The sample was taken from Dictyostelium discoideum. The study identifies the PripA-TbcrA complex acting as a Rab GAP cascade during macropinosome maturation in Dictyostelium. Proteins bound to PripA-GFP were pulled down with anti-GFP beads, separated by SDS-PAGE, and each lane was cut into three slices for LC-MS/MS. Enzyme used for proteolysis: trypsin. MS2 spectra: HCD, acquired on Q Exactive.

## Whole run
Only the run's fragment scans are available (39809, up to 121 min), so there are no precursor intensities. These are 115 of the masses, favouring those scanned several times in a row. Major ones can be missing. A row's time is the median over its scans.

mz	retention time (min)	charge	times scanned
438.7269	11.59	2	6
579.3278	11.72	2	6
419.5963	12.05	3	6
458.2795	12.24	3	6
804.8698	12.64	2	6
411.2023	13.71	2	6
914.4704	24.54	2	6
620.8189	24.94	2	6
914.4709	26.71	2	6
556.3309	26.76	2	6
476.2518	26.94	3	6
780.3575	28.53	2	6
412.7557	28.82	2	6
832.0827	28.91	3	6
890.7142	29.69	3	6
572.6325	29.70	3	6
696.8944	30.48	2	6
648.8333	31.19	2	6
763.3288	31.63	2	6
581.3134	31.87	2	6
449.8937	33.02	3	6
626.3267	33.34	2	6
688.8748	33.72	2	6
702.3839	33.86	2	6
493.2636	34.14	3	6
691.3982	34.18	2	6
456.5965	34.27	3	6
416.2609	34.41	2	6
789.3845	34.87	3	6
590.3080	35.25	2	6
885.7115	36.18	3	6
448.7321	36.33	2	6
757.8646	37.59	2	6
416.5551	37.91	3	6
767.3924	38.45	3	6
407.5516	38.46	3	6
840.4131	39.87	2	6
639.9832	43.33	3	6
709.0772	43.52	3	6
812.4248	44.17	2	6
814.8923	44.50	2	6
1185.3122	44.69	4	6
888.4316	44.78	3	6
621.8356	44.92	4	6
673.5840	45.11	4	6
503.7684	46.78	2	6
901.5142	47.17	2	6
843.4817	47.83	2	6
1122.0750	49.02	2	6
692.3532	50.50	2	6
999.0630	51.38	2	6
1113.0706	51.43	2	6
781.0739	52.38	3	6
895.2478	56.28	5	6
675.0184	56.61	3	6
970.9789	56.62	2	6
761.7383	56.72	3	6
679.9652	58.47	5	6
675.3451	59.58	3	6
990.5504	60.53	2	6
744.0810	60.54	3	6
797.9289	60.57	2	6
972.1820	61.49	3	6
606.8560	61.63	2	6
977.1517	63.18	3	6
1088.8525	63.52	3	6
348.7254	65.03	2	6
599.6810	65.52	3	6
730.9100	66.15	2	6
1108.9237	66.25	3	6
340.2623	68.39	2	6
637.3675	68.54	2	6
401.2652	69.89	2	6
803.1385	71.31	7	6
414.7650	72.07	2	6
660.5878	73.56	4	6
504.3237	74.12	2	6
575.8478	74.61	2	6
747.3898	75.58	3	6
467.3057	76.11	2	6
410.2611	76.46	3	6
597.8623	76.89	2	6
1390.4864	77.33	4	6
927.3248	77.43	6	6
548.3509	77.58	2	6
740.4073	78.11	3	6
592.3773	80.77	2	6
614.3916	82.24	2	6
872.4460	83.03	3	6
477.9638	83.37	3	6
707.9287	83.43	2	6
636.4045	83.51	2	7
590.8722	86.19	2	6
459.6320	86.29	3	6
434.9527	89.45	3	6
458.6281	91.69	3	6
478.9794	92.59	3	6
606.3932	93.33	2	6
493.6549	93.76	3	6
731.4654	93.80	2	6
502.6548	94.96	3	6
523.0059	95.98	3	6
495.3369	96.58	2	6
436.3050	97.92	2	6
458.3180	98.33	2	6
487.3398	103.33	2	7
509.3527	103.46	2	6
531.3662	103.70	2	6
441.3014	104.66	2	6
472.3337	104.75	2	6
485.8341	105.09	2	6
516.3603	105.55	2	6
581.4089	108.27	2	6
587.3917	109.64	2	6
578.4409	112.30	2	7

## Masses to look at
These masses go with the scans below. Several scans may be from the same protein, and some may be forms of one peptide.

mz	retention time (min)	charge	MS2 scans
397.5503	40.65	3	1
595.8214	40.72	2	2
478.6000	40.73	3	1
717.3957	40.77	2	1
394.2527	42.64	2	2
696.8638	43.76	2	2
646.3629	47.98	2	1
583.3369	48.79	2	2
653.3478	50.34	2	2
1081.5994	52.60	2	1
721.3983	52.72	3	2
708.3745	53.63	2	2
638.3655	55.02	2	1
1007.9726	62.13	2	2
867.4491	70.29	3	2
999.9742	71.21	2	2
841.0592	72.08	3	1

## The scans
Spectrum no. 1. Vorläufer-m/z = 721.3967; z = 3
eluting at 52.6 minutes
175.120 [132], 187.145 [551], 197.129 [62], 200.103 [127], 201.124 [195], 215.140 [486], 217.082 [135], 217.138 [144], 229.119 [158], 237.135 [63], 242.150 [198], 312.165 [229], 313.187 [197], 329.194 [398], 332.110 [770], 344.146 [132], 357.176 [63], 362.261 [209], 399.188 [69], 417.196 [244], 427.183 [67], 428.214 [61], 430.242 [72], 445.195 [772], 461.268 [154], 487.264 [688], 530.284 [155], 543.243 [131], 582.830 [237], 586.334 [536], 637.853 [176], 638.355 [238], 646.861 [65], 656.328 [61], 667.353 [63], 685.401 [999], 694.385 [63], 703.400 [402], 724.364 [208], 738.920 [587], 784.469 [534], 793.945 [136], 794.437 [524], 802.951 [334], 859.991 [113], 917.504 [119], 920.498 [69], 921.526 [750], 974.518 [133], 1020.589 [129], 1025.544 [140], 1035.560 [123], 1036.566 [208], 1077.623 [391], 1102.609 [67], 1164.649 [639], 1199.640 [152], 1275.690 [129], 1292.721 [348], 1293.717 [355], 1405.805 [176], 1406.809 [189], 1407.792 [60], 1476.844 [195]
Best candidate: ITDDIQALQSGVHVVVGTPGR, probability 99%
Fragment matches:
| m/z | ion |
|---|---|
| 685.401 | y7 |
| 445.195 | b4 |
| 332.110 | TDD internal |
| 921.526 | y9 |
| 487.264 | y5 |
| 1164.649 | y12 |
| 738.920 | y15++ |
| 187.145 | a2 |
| 586.334 | y6 |
| 784.469 | y8 |
| 794.437 | y16-NH3++ |
| 215.140 | b2 |
| 703.400 | y14++ |
| 329.194 | y3 |
| 1077.623 | y11 |
| 1293.717 | y13 iso1 |
| 1292.721 | y13 |
| 802.951 | y16++ |
| 417.196 | a4 |
| 638.355 | y13-H2O++ iso1 |
| 582.830 | y12++ |
| 312.165 | y3-NH3 |
| 242.150 | IQ internal |
| 313.187 | IQA internal |
| 1476.844 | y15 |
| 201.124 | DI-CO internal |
| 1406.809 | y14 iso1 |
| 637.853 | y13-H2O++ |
| 1405.805 | y14 |
| 229.119 | DI internal |
| 461.268 | y9++ |
| 793.945 | y16-H2O++ |
| 217.082 | TD internal |
| 974.518 | y19++ |
| 175.120 | y1 |
| 344.146 | DDI internal |
| 1275.690 | y13-NH3 |
| 1020.589 | y10 |
| 200.103 | QA internal |
| 430.242 | y4 |
| 427.183 | b4-H2O |
| 646.861 | y13++ |
| 237.135 | VH internal |
| 357.176 | DIQ internal |
| 197.129 | b2-H2O |
| 428.214 | DIQA internal |

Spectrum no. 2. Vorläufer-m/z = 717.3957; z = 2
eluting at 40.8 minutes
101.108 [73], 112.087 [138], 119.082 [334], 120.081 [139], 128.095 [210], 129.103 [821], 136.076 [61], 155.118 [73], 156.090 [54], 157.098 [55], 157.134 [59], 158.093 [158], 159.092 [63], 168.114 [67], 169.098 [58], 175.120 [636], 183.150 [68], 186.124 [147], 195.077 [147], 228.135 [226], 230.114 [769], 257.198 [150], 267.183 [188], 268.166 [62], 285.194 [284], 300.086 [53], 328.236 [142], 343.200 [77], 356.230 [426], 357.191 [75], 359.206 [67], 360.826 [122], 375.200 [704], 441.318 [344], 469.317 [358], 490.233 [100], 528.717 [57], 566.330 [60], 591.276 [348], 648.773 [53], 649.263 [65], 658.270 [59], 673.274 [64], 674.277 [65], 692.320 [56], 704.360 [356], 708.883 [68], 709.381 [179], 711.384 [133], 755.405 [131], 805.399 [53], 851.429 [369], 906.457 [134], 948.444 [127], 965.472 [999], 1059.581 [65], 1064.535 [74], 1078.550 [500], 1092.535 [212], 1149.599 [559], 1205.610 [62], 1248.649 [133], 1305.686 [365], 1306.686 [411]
Best candidate: KGVAINFITDAER, probability 99%
Fragment matches:
| m/z | ion |
|---|---|
| 965.472 | y8 |
| 129.103 | GV-CO internal |
| 375.200 | y3 |
| 175.120 | y1 |
| 1149.599 | y10 |
| 1078.550 | y9 |
| 356.230 | b4 |
| 1306.686 | y12 iso1 |
| 851.429 | y7 |
| 1305.686 | y12 |
| 469.317 | b5 |
| 704.360 | y6 |
| 591.276 | y5 |
| 441.318 | a5 |
| 285.194 | b3 |
| 228.135 | IN internal |
| 267.183 | b3-H2O |
| 158.093 | y1-NH3 |
| 257.198 | a3 |
| 186.124 | b2 |
| 328.236 | a4 |
| 120.081 | imm F |
| 112.087 | imm R-NH3 |
| 1248.649 | y11 |
| 948.444 | y8-NH3 |
| 490.233 | y4 |
| 357.191 | y3-H2O |
| 101.108 | a1 |
| 708.883 | parent-NH3++ |
| 168.114 | b2-H2O |
| 1059.581 | b10 |
| 268.166 | b3-NH3 |
| 566.330 | b6-NH3 |
| 169.098 | b2-NH3 |
| 157.098 | GV internal |
Probable co-eluting peptide: TQIWTIDTTNNK (2+, m/z 717.87): b2 230.114, b3 343.200, y6 692.320, y8 906.457, y9 1092.535

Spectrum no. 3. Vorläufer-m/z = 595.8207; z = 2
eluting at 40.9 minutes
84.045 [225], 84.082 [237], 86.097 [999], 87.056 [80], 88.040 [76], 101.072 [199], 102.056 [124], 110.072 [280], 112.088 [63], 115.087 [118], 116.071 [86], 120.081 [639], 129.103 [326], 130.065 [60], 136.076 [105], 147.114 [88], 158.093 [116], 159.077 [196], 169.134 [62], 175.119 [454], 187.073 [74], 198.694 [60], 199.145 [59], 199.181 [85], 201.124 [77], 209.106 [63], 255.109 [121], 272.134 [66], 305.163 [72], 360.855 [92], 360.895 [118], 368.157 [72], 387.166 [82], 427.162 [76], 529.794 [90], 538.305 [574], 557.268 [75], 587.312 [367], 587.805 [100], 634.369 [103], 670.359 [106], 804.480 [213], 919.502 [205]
Best candidate: DRDGILQAFR, probability 99%
Fragment matches:
| m/z | ion |
|---|---|
| 86.097 | imm L/I |
| 120.081 | imm F |
| 538.305 | y9++ |
| 175.119 | y1 |
| 587.312 | parent-NH3++ |
| 84.045 | imm Q-NH3 |
| 804.480 | y7 |
| 919.502 | y8 |
| 101.072 | imm Q |
| 255.109 | b2-NH3 |
| 158.093 | y1-NH3 |
| 670.359 | b6 |
| 634.369 | y5 |
| 529.794 | y9-NH3++ |
| 387.166 | b3 |
| 88.040 | a1 |
| 427.162 | b4-NH3 |
| 557.268 | b5 |
| 305.163 | y2-NH3 |
| 272.134 | b2 |
| 112.088 | imm R-NH3 |

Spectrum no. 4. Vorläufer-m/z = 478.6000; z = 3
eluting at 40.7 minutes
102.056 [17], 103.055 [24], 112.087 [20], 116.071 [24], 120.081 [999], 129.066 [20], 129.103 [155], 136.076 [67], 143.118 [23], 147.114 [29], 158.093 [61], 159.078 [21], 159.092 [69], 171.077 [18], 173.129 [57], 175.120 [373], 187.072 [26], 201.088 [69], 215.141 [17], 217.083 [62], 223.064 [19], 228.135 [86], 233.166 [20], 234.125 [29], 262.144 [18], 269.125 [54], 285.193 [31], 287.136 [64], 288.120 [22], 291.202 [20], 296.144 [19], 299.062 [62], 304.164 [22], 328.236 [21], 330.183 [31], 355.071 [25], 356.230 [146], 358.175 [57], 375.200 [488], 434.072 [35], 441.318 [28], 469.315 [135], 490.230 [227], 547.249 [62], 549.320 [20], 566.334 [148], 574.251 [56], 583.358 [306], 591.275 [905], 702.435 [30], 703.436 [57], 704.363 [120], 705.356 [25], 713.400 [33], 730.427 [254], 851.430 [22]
Same neutral mass as scan 2, at another charge and at about the same time. Recurring here: scan 2's b4, b5, y1, y3, y4, y5, y6 and y7.
Best candidate: KGVAINFITDAER, probability 99%
Fragment matches:
| m/z | ion |
|---|---|
| 120.081 | imm F |
| 591.275 | y5 |
| 375.200 | y3 |
| 175.120 | y1 |
| 583.358 | b6 |
| 730.427 | b7 |
| 490.230 | y4 |
| 566.334 | b6-NH3 |
| 356.230 | b4 |
| 469.315 | b5 |
| 704.363 | y6 |
| 228.135 | IN internal |
| 201.088 | AE internal |
| 287.136 | y2-NH3 |
| 217.083 | TD internal |
| 158.093 | y1-NH3 |
| 358.175 | y3-NH3 |
| 574.251 | y5-NH3 |
| 713.400 | b7-NH3 |
| 285.193 | b3 |
| 702.435 | a7 |
| 441.318 | a5 |
| 187.072 | DA internal |
| 288.120 | TDA internal |
| 304.164 | y2 |
| 851.430 | y7 |
| 328.236 | a4 |
| 159.078 | DA-CO internal |
| 112.087 | imm R-NH3 |
| 296.144 | y5++ |
| 102.056 | imm E |
| 215.141 | IT internal |

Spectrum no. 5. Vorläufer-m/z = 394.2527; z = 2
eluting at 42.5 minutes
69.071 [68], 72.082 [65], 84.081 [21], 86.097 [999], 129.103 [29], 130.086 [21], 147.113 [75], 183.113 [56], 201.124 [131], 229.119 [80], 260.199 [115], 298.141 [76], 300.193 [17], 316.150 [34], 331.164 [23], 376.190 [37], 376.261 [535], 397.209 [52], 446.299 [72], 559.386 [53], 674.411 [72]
Best candidate: IDISVLK, probability 90%
Fragment matches:
| m/z | ion |
|---|---|
| 86.097 | imm L/I |
| 201.124 | a2 |
| 260.199 | y2 |
| 229.119 | b2 |
| 298.141 | DIS-H2O internal |
| 147.113 | y1 |
| 674.411 | y6 |
| 446.299 | y4 |
| 72.082 | imm V |
| 559.386 | y5 |
| 316.150 | DIS internal |
| 129.103 | y1-H2O |
| 130.086 | y1-NH3 |
| 84.081 | imm K-NH3 |
| 300.193 | ISV internal |

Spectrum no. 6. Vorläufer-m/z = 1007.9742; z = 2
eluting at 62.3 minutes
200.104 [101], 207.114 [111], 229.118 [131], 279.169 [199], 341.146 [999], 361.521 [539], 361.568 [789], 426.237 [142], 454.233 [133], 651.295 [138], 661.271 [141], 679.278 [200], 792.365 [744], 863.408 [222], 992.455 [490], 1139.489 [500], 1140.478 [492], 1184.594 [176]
Best candidate: HYNTYIAEM(ox)PQDIGSFL, probability 90%
Fragment matches:
| m/z | ion |
|---|---|
| 341.146 | PQD internal |
| 792.365 | b6 |
| 1139.489 | b9 |
| 992.455 | b8 |
| 863.408 | b7 |
| 679.278 | b5 |
| 279.169 | y2 |
| 661.271 | b5-H2O |
| 454.233 | PQDI internal |

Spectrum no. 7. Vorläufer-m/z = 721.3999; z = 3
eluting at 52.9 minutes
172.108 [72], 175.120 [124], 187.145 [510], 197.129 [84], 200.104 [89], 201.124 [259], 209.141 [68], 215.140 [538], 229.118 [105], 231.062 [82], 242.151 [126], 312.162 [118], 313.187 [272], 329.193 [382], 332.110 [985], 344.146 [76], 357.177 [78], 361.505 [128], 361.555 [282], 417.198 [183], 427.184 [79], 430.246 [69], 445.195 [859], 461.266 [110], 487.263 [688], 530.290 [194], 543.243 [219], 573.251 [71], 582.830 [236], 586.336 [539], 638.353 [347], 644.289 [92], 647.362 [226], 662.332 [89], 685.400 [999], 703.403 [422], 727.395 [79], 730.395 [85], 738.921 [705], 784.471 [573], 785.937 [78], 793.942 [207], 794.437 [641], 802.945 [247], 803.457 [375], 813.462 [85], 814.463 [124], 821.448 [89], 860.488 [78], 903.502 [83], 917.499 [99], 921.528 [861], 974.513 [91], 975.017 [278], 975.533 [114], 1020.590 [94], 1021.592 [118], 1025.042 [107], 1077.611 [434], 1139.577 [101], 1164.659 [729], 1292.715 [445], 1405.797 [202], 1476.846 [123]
Same precursor as scan 1 and at about the same time. The peaks in common include scan 1's y12++, y13, y14, y14++, y15, y15++, y16++ and y19++.
Best candidate: ITDDIQALQSGVHVVVGTPGR, probability 99%
Fragment matches:
| m/z | ion |
|---|---|
| 685.400 | y7 |
| 332.110 | TDD internal |
| 921.528 | y9 |
| 445.195 | b4 |
| 1164.659 | y12 |
| 738.921 | y15++ |
| 487.263 | y5 |
| 794.437 | y16-NH3++ |
| 784.471 | y8 |
| 586.336 | y6 |
| 215.140 | b2 |
| 187.145 | a2 |
| 1292.715 | y13 |
| 1077.611 | y11 |
| 703.403 | y14++ |
| 329.193 | y3 |
| 638.353 | y13-NH3++ |
| 313.187 | IQA internal |
| 201.124 | DI-CO internal |
| 802.945 | y16++ |
| 582.830 | y12++ |
| 793.942 | y16-H2O++ |
| 1405.797 | y14 |
| 417.198 | a4 |
| 242.151 | IQ internal |
| 175.120 | y1 |
| 1476.846 | y15 |
| 312.162 | y3-NH3 |
| 1021.592 | y10 iso1 |
| 461.266 | y9++ |
| 1025.042 | y20++ |
| 229.118 | DI internal |
| 917.499 | b18++ |
| 1020.590 | y10 |
| 974.513 | y19++ |
| 200.104 | QA internal |
| 730.395 | b14-H2O++ |
| 197.129 | b2-H2O |
| 903.502 | y9-H2O |
| 231.062 | DD internal |
| 427.184 | b4-H2O |
| 357.177 | DIQ internal |
| 344.146 | DDI internal |
| 172.108 | QA-CO internal |
| 430.246 | y4 |

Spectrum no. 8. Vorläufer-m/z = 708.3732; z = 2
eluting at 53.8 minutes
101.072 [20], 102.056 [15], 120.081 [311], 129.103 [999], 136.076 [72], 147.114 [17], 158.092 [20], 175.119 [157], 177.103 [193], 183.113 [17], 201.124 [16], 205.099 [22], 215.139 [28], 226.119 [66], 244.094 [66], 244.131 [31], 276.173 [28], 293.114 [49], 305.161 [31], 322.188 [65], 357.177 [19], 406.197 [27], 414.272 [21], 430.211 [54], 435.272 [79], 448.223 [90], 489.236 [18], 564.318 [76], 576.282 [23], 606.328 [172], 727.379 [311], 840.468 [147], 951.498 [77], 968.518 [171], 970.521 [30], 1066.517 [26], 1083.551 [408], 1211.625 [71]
Best candidate: GFKDQIYEIFR, probability 99%
Fragment matches:
| m/z | ion |
|---|---|
| 1083.551 | y8 |
| 120.081 | imm F |
| 727.379 | y5 |
| 177.103 | a2 |
| 606.328 | y9++ |
| 968.518 | y7 |
| 175.119 | y1 |
| 840.468 | y6 |
| 448.223 | b4 |
| 435.272 | y3 |
| 951.498 | y7-NH3 |
| 564.318 | y4 |
| 136.076 | imm Y |
| 1211.625 | y9 |
| 244.094 | DQ internal |
| 322.188 | y2 |
| 430.211 | b4-H2O |
| 293.114 | YE internal |
| 244.131 | KD internal |
| 305.161 | y2-NH3 |
| 276.173 | FK internal |
| 406.197 | IYE internal |
| 1066.517 | y8-NH3 |
| 576.282 | b5 |
| 205.099 | b2 |
| 158.092 | y1-NH3 |
| 101.072 | imm Q |
| 357.177 | DQI internal |
| 102.056 | imm E |

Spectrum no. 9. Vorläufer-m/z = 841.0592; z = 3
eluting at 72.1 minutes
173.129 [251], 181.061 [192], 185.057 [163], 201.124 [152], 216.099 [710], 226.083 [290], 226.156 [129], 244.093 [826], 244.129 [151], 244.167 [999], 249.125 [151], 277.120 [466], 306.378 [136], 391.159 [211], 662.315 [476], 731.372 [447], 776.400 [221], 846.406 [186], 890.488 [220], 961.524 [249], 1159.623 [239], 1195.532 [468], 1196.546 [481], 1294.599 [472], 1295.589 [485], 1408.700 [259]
Best candidate: NEFESTYDKIVDSFDNMELPK, probability 90%
Fragment matches:
| m/z | ion |
|---|---|
| 244.167 | y2 |
| 244.093 | b2 |
| 216.099 | a2 |
| 1294.599 | y11 |
| 1195.532 | y10 |
| 277.120 | EF internal |
| 731.372 | y6 |
| 226.083 | b2-H2O |
| 391.159 | b3 |
| 846.406 | y7 |
| 244.129 | DK internal |
| 249.125 | EF-CO internal |
| 226.156 | y2-H2O |

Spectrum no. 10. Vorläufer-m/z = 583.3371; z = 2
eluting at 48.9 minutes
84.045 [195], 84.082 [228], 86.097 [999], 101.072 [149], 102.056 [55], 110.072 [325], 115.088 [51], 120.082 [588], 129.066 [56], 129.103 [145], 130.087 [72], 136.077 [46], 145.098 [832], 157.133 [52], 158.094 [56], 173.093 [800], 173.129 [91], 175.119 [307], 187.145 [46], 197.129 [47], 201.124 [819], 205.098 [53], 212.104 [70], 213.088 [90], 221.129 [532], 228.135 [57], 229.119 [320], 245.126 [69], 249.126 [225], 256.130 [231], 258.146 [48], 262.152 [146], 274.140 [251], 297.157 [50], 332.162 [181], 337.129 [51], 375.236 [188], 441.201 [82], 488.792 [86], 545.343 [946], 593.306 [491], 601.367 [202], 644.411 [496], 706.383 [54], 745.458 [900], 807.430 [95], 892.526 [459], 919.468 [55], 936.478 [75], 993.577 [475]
Best candidate: TATFTVGILSR, probability 99%
Fragment matches:
| m/z | ion |
|---|---|
| 86.097 | imm L/I |
| 545.343 | y5 |
| 745.458 | y7 |
| 145.098 | a2 |
| 201.124 | TV internal |
| 173.093 | b2 |
| 120.082 | imm F |
| 221.129 | TF-CO internal |
| 644.411 | y6 |
| 993.577 | y9 |
| 892.526 | y8 |
| 175.119 | y1 |
| 274.140 | b3 |
| 256.130 | b3-H2O |
| 249.126 | TF internal |
| 375.236 | y3 |
| 262.152 | y2 |
| 173.129 | TV-CO internal |
| 245.126 | y2-NH3 |
| 158.094 | y1-NH3 |
| 258.146 | TVG internal |

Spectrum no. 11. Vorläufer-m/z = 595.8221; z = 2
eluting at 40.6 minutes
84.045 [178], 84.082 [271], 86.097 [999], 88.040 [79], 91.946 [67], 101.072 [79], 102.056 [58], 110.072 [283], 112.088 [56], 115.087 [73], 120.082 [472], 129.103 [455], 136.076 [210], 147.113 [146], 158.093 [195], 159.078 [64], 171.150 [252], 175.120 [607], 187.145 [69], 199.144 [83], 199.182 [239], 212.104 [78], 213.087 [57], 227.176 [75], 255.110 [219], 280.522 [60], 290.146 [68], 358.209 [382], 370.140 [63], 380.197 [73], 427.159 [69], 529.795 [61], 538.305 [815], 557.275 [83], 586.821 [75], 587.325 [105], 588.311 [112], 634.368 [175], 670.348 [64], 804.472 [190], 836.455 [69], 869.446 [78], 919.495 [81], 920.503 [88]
Same precursor as scan 3 and at about the same time. The peaks in common include scan 3's b5, b6, y1, y5, y7, y8 and y9++.
Best candidate: DRDGILQAFR, probability 99%
Fragment matches:
| m/z | ion |
|---|---|
| 86.097 | imm L/I |
| 538.305 | y9++ |
| 175.120 | y1 |
| 120.082 | imm F |
| 199.182 | IL-CO internal |
| 255.110 | b2-NH3 |
| 158.093 | y1-NH3 |
| 804.472 | y7 |
| 84.045 | imm Q-NH3 |
| 634.368 | y5 |
| 587.325 | parent-H2O++ iso1 |
| 920.503 | y8 iso1 |
| 557.275 | b5 |
| 919.495 | y8 |
| 88.040 | a1 |
| 101.072 | imm Q |
| 869.446 | b8 |
| 586.821 | parent-H2O++ |
| 227.176 | IL internal |
| 427.159 | b4-NH3 |
| 670.348 | b6 |
| 370.140 | b3-NH3 |
| 529.795 | y9-NH3++ |
| 112.088 | imm R-NH3 |

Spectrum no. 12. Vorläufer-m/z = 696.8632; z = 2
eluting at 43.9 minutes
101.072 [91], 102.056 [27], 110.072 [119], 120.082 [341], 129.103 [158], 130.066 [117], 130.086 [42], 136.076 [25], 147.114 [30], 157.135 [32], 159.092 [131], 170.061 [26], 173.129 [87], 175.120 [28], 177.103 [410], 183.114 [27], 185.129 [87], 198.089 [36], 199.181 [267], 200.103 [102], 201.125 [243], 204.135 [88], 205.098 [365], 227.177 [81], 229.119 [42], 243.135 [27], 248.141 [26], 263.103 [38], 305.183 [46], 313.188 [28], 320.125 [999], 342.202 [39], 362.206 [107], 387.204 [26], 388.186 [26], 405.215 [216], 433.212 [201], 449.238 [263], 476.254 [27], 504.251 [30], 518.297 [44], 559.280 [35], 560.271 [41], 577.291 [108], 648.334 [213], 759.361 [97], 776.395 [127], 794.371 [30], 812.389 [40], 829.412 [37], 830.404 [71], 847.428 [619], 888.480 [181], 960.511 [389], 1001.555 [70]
Best candidate: GFDIIAQAQSGTGK, probability 99%
Fragment matches:
| m/z | ion |
|---|---|
| 320.125 | b3 |
| 847.428 | y9 |
| 177.103 | a2 |
| 960.511 | y10 |
| 205.098 | b2 |
| 120.082 | imm F |
| 199.181 | II-CO internal |
| 449.238 | y5 |
| 201.125 | DI-CO internal |
| 405.215 | a4 |
| 648.334 | y7 |
| 433.212 | b4 |
| 129.103 | y1-H2O |
| 776.395 | y8 |
| 577.291 | y6 |
| 362.206 | y4 |
| 200.103 | AQ internal |
| 759.361 | y8-NH3 |
| 101.072 | imm Q |
| 204.135 | y2 |
| 185.129 | IA internal |
| 227.177 | II internal |
| 830.404 | y9-NH3 |
| 305.183 | y3 |
| 229.119 | DI internal |
| 130.086 | y1-NH3 |
| 560.271 | y6-NH3 |
| 342.202 | DII internal |
| 263.103 | FD internal |
| 829.412 | y9-H2O |
| 559.280 | y6-H2O |
| 157.135 | IA-CO internal |
| 147.114 | y1 |
| 313.188 | IAQ internal |

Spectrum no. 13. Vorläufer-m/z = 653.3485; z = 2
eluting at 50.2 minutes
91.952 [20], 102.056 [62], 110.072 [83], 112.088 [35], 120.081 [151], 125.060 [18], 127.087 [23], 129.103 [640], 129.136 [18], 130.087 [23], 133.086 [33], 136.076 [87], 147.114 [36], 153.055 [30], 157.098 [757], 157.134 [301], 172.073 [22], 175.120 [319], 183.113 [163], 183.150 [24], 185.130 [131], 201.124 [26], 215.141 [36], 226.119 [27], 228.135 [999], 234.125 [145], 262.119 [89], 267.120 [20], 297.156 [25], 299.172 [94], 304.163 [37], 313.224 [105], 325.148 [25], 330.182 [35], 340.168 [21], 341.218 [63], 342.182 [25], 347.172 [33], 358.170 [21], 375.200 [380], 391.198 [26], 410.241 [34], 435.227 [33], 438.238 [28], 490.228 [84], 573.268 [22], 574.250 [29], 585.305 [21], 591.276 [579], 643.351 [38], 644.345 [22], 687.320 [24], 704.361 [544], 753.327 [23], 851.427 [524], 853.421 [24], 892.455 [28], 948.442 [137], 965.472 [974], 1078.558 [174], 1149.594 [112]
Compared with scan 2, the neutral mass is about 128.09 Da lighter. Recurring here: scan 2's y3, y4, y5, y6, y7, y8, y9 and y10. Moved by the same mass: scan 2's b3 to 157.098 (b2 here), b4 to 228.135 (b3 here), b5 to 341.218 (b4 here).
Best candidate: GVAINFITDAER, probability 99%
Fragment matches:
| m/z | ion |
|---|---|
| 228.135 | b3 |
| 965.472 | y8 |
| 157.098 | b2 |
| 129.103 | a2 |
| 591.276 | y5 |
| 704.361 | y6 |
| 851.427 | y7 |
| 375.200 | y3 |
| 175.120 | y1 |
| 157.134 | AI-CO internal |
| 1078.558 | y9 |
| 120.081 | imm F |
| 234.125 | NF-CO internal |
| 948.442 | y8-NH3 |
| 185.130 | AI internal |
| 1149.594 | y10 |
| 313.224 | a4 |
| 299.172 | AIN internal |
| 262.119 | NF internal |
| 490.228 | y4 |
| 341.218 | b4 |
| 102.056 | imm E |
| 304.163 | y2 |
| 215.141 | IT internal |
| 112.088 | imm R-NH3 |
| 574.250 | y5-NH3 |
| 438.238 | b5-NH3 |
| 573.268 | y5-H2O |
| 644.345 | parent-H2O++ |
| 358.170 | y3-NH3 |
| 585.305 | b6-NH3 |

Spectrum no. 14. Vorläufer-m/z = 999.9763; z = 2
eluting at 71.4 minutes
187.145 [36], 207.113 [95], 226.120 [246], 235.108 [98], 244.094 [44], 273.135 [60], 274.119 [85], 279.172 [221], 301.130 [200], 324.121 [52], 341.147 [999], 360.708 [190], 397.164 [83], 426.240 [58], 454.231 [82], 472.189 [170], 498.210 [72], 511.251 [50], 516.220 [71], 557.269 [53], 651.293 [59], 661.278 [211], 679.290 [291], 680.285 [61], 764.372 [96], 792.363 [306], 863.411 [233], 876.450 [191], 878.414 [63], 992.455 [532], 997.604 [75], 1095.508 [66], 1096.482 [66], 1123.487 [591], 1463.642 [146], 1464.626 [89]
Against scan 6, this peptide measures about 16.00 Da lighter. Shared peaks include that scan's b5, b6, b7, b8 and y2. Shifted by that mass: scan 6's b9 to 1123.487.
Best candidate: HYNTYIAEMPQDIGSFL, probability 99%
Fragment matches:
| m/z | ion |
|---|---|
| 341.147 | PQD internal |
| 1123.487 | b9 |
| 992.455 | b8 |
| 792.363 | b6 |
| 679.290 | b5 |
| 226.120 | PQ internal |
| 863.411 | b7 |
| 279.172 | y2 |
| 661.278 | b5-H2O |
| 301.130 | b2 |
| 876.450 | y8 |
| 472.189 | MPQD internal |
| 1463.642 | b12 |
| 235.108 | SF internal |
| 764.372 | a6 |
| 207.113 | SF-CO internal |
| 397.164 | b3-H2O |
| 454.231 | PQDI internal |
| 498.210 | b4-H2O |
| 516.220 | b4 |
| 273.135 | a2 |
| 651.293 | a5 |
| 511.251 | PQDIG internal |
| 244.094 | QD internal |

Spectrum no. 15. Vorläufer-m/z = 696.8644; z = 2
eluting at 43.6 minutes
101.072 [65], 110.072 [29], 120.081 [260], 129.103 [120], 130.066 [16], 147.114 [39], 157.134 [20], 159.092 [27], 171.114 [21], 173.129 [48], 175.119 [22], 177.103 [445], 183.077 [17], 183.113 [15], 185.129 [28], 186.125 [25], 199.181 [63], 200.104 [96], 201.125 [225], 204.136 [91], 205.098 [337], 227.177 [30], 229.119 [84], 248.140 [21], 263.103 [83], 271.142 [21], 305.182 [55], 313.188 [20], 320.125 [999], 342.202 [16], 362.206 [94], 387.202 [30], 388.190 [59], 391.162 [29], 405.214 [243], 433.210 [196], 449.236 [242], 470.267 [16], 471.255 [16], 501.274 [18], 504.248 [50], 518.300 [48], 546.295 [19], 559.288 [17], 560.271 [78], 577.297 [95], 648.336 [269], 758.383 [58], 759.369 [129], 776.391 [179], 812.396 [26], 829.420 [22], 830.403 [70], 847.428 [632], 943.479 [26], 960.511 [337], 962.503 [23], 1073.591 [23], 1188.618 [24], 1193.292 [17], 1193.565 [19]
Same precursor as scan 12 and at about the same time. The peaks in common include scan 12's y3, y4, y5, y6, y7, y8, y9 and y10.
Best candidate: GFDIIAQAQSGTGK, probability 99%
Fragment matches:
| m/z | ion |
|---|---|
| 320.125 | b3 |
| 847.428 | y9 |
| 177.103 | a2 |
| 205.098 | b2 |
| 960.511 | y10 |
| 648.336 | y7 |
| 120.081 | imm F |
| 405.214 | a4 |
| 449.236 | y5 |
| 201.125 | DI-CO internal |
| 433.210 | b4 |
| 776.391 | y8 |
| 759.369 | y8-NH3 |
| 129.103 | y1-H2O |
| 200.104 | AQ internal |
| 577.297 | y6 |
| 362.206 | y4 |
| 204.136 | y2 |
| 229.119 | DI internal |
| 263.103 | FD internal |
| 560.271 | y6-NH3 |
| 830.403 | y9-NH3 |
| 101.072 | imm Q |
| 199.181 | II-CO internal |
| 758.383 | y8-H2O |
| 305.182 | y3 |
| 518.300 | a5 |
| 147.114 | y1 |
| 227.177 | II internal |
| 185.129 | IA internal |
| 943.479 | y10-NH3 |
| 186.125 | y2-H2O |
| 1188.618 | y12 |
| 1073.591 | y11 |
| 829.420 | y9-H2O |
| 271.142 | AQA internal |
| 157.134 | IA-CO internal |
| 313.188 | IAQ internal |
| 546.295 | b5 |
| 559.288 | y6-H2O |
| 342.202 | DII internal |

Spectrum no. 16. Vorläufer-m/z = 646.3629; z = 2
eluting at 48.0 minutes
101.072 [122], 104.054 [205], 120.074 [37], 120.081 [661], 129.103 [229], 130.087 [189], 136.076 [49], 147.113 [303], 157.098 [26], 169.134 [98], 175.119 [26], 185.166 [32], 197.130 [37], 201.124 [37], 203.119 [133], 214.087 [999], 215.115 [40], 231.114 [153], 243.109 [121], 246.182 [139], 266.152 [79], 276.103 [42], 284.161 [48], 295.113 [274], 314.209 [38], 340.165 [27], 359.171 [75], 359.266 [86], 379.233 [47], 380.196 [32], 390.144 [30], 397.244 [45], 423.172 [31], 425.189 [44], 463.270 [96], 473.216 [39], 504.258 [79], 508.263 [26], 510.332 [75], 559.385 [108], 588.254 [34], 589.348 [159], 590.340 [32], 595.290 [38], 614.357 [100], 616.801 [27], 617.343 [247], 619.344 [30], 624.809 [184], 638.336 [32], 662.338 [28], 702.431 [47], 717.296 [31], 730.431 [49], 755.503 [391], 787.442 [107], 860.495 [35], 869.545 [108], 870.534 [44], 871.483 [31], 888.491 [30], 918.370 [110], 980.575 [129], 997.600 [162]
Best candidate: FM(ox)QNPVSILVK, probability 99%
Fragment matches:
| m/z | ion |
|---|---|
| 120.081 | imm F |
| 755.503 | y7 |
| 147.113 | y1 |
| 295.113 | b2 |
| 129.103 | y1-H2O |
| 104.054 | imm M |
| 130.087 | y1-NH3 |
| 997.600 | y9 |
| 231.114 | b2-CH4SO |
| 246.182 | y2 |
| 980.575 | y9-NH3 |
| 101.072 | imm Q |
| 559.385 | y5 |
| 869.545 | y8 |
| 614.357 | parent-CH4SO++ |
| 359.266 | y3 |
| 266.152 | PVS-H2O internal |
| 510.332 | PVSIL internal |
| 359.171 | b3-CH4SO |
| 284.161 | PVS internal |
| 397.244 | PVSI internal |
| 473.216 | b4-CH4SO |
| 314.209 | SIL internal |
| 423.172 | b3 |
| 390.144 | M(ox)QN internal |
| 340.165 | QNP internal |

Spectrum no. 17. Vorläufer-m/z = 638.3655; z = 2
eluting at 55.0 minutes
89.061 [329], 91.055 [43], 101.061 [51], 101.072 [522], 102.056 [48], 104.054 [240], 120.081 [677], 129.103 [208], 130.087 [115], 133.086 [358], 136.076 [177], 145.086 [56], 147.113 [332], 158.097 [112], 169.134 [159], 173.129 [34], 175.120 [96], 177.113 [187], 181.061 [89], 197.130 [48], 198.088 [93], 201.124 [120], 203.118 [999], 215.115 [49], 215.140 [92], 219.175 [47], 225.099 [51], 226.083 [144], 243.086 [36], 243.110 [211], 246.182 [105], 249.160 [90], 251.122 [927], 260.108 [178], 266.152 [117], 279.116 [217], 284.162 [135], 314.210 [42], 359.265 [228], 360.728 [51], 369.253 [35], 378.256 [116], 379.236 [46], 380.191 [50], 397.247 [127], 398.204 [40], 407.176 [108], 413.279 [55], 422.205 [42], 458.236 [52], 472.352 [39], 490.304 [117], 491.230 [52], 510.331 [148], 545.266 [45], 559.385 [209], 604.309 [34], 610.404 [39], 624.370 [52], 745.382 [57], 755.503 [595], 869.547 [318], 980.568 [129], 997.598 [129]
Against scan 16, this peptide measures about 15.99 Da lighter. Shared peaks include scan 16's y1, y2, y3, y5, y7, y8 and y9. Moved by the same mass: scan 16's b2 to 279.116, b3 to 407.176.
Best candidate: FMQNPVSILVK, probability 99%
Fragment matches:
| m/z | ion |
|---|---|
| 251.122 | a2 |
| 120.081 | imm F |
| 755.503 | y7 |
| 101.072 | imm Q |
| 147.113 | y1 |
| 869.547 | y8 |
| 104.054 | imm M |
| 359.265 | y3 |
| 279.116 | b2 |
| 243.110 | QN internal |
| 559.385 | y5 |
| 129.103 | y1-H2O |
| 260.108 | MQ internal |
| 169.134 | PV-CO internal |
| 510.331 | PVSIL internal |
| 284.162 | PVS internal |
| 980.568 | y9-NH3 |
| 997.598 | y9 |
| 397.247 | PVSI internal |
| 201.124 | SI internal |
| 490.304 | y9-H2O++ |
| 266.152 | PVS-H2O internal |
| 378.256 | y7++ |
| 130.087 | y1-NH3 |
| 407.176 | b3 |
| 246.182 | y2 |
| 413.279 | VSIL internal |
| 215.115 | QN-CO internal |
| 197.130 | PV internal |
| 314.210 | SIL internal |
| 398.204 | NPVS internal |
| 472.352 | y4 |
| 369.253 | y7-H2O++ |
| 173.129 | SI-CO internal |

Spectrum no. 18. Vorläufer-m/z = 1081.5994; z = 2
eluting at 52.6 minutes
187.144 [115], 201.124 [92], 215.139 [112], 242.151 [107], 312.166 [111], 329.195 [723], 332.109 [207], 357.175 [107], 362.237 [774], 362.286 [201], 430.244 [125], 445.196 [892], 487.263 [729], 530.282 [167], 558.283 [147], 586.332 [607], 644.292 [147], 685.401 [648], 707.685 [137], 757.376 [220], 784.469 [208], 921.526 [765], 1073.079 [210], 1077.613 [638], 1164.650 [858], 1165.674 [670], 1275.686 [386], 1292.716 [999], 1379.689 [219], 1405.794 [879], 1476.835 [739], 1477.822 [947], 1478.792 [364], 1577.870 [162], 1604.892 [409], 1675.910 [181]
Same neutral mass as scan 7, in a different charge state and at about the same time. The peaks in common include scan 7's y7, y8, y9, y11, y12, y13, y14 and y15.
Best candidate: ITDDIQALQSGVHVVVGTPGR, probability 90%
Fragment matches:
| m/z | ion |
|---|---|
| 1292.716 | y13 |
| 445.196 | b4 |
| 1405.794 | y14 |
| 1164.650 | y12 |
| 921.526 | y9 |
| 1476.835 | y15 |
| 487.263 | y5 |
| 329.195 | y3 |
| 685.401 | y7 |
| 1077.613 | y11 |
| 586.332 | y6 |
| 1604.892 | y16 |
| 1275.686 | y13-NH3 |
| 757.376 | b7 |
| 1073.079 | parent-NH3++ |
| 784.469 | y8 |
| 332.109 | TDD internal |
| 1675.910 | b16 |
| 530.282 | a5 |
| 558.283 | b5 |
| 430.244 | y4 |
| 187.144 | a2 |
| 215.139 | b2 |
| 312.166 | y3-NH3 |
| 242.151 | IQ internal |
| 357.175 | DIQ internal |

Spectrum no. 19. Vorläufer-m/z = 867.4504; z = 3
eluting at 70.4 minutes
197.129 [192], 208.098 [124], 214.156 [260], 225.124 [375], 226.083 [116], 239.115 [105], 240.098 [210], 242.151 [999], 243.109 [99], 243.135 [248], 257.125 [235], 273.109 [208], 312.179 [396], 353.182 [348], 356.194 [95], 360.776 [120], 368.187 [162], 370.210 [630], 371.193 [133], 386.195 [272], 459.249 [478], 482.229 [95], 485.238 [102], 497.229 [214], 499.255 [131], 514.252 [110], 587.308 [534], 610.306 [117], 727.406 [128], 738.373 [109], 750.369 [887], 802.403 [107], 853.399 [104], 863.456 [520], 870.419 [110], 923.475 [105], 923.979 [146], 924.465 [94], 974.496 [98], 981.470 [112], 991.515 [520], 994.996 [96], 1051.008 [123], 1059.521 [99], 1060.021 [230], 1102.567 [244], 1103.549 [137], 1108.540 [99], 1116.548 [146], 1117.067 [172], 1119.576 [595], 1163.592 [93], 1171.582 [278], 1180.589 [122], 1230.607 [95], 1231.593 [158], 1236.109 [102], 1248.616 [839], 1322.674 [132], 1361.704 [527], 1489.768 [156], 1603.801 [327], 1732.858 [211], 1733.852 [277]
Best candidate: ELQQELELQEFQTPKNQQLEK, probability 75%
Fragment matches:
| m/z | ion |
|---|---|
| 225.124 | b2-H2O |
| 353.182 | b3-H2O |
| 243.135 | b2 |
| 1489.768 | y12 |
| 371.193 | b3 |
| 499.255 | b4 |
| 870.419 | b7 |
| 853.399 | b7-NH3 |
| 482.229 | b4-NH3 |

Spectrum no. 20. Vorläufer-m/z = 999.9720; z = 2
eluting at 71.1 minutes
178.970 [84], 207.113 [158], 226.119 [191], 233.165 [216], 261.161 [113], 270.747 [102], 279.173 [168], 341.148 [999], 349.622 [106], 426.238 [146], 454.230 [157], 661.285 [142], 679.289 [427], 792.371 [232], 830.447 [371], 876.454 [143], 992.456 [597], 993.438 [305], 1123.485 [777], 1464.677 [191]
Same precursor as scan 14 and at about the same time. Shared peaks include scan 14's b5, b6, b8, y2 and y8.
Best candidate: HYNTYIAEMPQDIGSFL, probability 90%
Fragment matches:
| m/z | ion |
|---|---|
| 341.148 | PQD internal |
| 992.456 | b8 |
| 679.289 | b5 |
| 792.371 | b6 |
| 226.119 | PQ internal |
| 279.173 | y2 |
| 454.230 | PQDI internal |
| 876.454 | y8 |
| 661.285 | b5-H2O |
| 261.161 | y2-H2O |

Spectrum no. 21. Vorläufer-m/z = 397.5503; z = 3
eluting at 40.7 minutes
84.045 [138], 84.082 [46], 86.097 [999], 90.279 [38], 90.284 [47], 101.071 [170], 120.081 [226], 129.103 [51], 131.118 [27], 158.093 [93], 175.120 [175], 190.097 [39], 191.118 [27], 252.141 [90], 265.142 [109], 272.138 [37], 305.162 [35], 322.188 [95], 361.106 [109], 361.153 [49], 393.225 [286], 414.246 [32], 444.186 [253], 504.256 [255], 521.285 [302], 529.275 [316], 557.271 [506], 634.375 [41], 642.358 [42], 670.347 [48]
Same neutral mass as scan 11, in a different charge state and at about the same time. Recurring here: scan 11's b5, b6, y1 and y5.
Best candidate: DRDGILQAFR, probability 99%
Fragment matches:
| m/z | ion |
|---|---|
| 86.097 | imm L/I |
| 557.271 | b5 |
| 529.275 | a5 |
| 521.285 | y4 |
| 393.225 | y3 |
| 504.256 | y4-NH3 |
| 444.186 | b4 |
| 120.081 | imm F |
| 175.120 | y1 |
| 101.071 | imm Q |
| 84.045 | imm Q-NH3 |
| 322.188 | y2 |
| 158.093 | y1-NH3 |
| 670.347 | b6 |
| 642.358 | a6 |
| 634.375 | y5 |
| 272.138 | b2 |
| 305.162 | y2-NH3 |

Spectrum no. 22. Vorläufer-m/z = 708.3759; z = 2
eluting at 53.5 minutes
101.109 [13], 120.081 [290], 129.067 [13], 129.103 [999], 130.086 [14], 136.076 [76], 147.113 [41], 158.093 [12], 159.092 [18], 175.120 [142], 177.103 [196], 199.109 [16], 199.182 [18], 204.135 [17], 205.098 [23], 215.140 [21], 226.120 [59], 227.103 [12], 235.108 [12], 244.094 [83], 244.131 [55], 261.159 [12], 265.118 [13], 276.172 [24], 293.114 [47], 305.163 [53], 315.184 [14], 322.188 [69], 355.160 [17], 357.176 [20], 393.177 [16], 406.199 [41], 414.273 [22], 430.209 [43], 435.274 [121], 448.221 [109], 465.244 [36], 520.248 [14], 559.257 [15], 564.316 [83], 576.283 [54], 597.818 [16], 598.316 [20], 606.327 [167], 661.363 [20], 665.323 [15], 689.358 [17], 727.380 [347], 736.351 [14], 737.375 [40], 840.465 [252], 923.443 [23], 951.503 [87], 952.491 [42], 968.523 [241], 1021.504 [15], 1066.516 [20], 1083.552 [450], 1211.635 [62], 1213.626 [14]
The same precursor as scan 8 and at about the same time. The peaks in common include scan 8's y2, y3, y4, y5, y6, y7, y8 and y9++.
Best candidate: GFKDQIYEIFR, probability 99%
Fragment matches:
| m/z | ion |
|---|---|
| 1083.552 | y8 |
| 727.380 | y5 |
| 120.081 | imm F |
| 840.465 | y6 |
| 968.523 | y7 |
| 177.103 | a2 |
| 606.327 | y9++ |
| 175.120 | y1 |
| 435.274 | y3 |
| 448.221 | b4 |
| 951.503 | y7-NH3 |
| 564.316 | y4 |
| 244.094 | DQ internal |
| 136.076 | imm Y |
| 322.188 | y2 |
| 244.131 | KD internal |
| 576.283 | b5 |
| 305.163 | y2-NH3 |
| 293.114 | YE internal |
| 430.209 | b4-H2O |
| 406.199 | IYE internal |
| 276.172 | FK internal |
| 205.098 | b2 |
| 598.316 | y9-NH3++ iso1 |
| 357.176 | DQI internal |
| 1066.516 | y8-NH3 |
| 689.358 | b6 |
| 597.818 | y9-NH3++ |
| 559.257 | b5-NH3 |
| 315.184 | b3-H2O |
| 265.118 | YE-CO internal |
| 101.109 | imm K |
| 261.159 | IF internal |
| 158.093 | y1-NH3 |

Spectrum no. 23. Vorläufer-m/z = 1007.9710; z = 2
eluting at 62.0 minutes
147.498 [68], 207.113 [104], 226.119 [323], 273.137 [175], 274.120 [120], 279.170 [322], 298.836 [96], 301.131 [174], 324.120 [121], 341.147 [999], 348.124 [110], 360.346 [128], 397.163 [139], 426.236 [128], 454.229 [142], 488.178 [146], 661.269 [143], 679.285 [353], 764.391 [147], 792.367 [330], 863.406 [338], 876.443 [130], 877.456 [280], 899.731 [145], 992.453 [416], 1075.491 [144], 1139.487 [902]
The same precursor as scan 6 and at about the same time. The peaks in common include that scan's b5, b6, b7, b8, b9 and y2.
Best candidate: HYNTYIAEM(ox)PQDIGSFL, probability 90%
Fragment matches:
| m/z | ion |
|---|---|
| 341.147 | PQD internal |
| 1139.487 | b9 |
| 992.453 | b8 |
| 679.285 | b5 |
| 863.406 | b7 |
| 792.367 | b6 |
| 226.119 | PQ internal |
| 279.170 | y2 |
| 273.137 | a2 |
| 301.131 | b2 |
| 488.178 | M(ox)PQD internal |
| 1075.491 | b9-CH4SO |
| 661.269 | b5-H2O |
| 454.229 | PQDI internal |
| 397.163 | b3-H2O |
| 876.443 | y8 |
| 348.124 | AEM(ox) internal |

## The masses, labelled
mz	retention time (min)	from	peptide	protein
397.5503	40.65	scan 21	DRDGILQAFR	ifdA
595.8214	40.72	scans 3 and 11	DRDGILQAFR	ifdA
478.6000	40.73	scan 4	KGVAINFITDAER	ifdA
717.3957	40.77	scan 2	KGVAINFITDAER	ifdA
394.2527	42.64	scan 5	IDISVLK	ifdA
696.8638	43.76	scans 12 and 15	GFDIIAQAQSGTGK	ifdA
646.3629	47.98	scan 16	FM(ox)QNPVSILVK	ifdA
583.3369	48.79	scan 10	TATFTVGILSR	ifdA
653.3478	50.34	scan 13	GVAINFITDAER	ifdA
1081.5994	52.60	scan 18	ITDDIQALQSGVHVVVGTPGR	ifdA
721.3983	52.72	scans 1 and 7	ITDDIQALQSGVHVVVGTPGR	ifdA
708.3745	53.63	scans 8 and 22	GFKDQIYEIFR	ifdA
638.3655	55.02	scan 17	FMQNPVSILVK	ifdA
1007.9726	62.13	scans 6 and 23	HYNTYIAEM(ox)PQDIGSFL	ifdA
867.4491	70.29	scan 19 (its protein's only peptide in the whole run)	ELQQELELQEFQTPKNQQLEK (uncertain)	noxB, if the peptide is right (rests on one peptide)
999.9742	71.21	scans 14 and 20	HYNTYIAEMPQDIGSFL	ifdA
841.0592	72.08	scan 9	NEFESTYDKIVDSFDNMELPK	ifdA

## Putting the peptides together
- Scans 1, 2, 3, 4, 5, 6, 7, 8, 9, 10, 11, 12, 13, 14, 15, 16, 17, 18, 20, 21, 22 and 23: 11 peptides of RNA helicase (ifdA, P90529). These scans cover residues 13-33, 61-92, 132-152, 182-192, 218-228, 299-308, 358-370 and 379-395 of its 395 residues.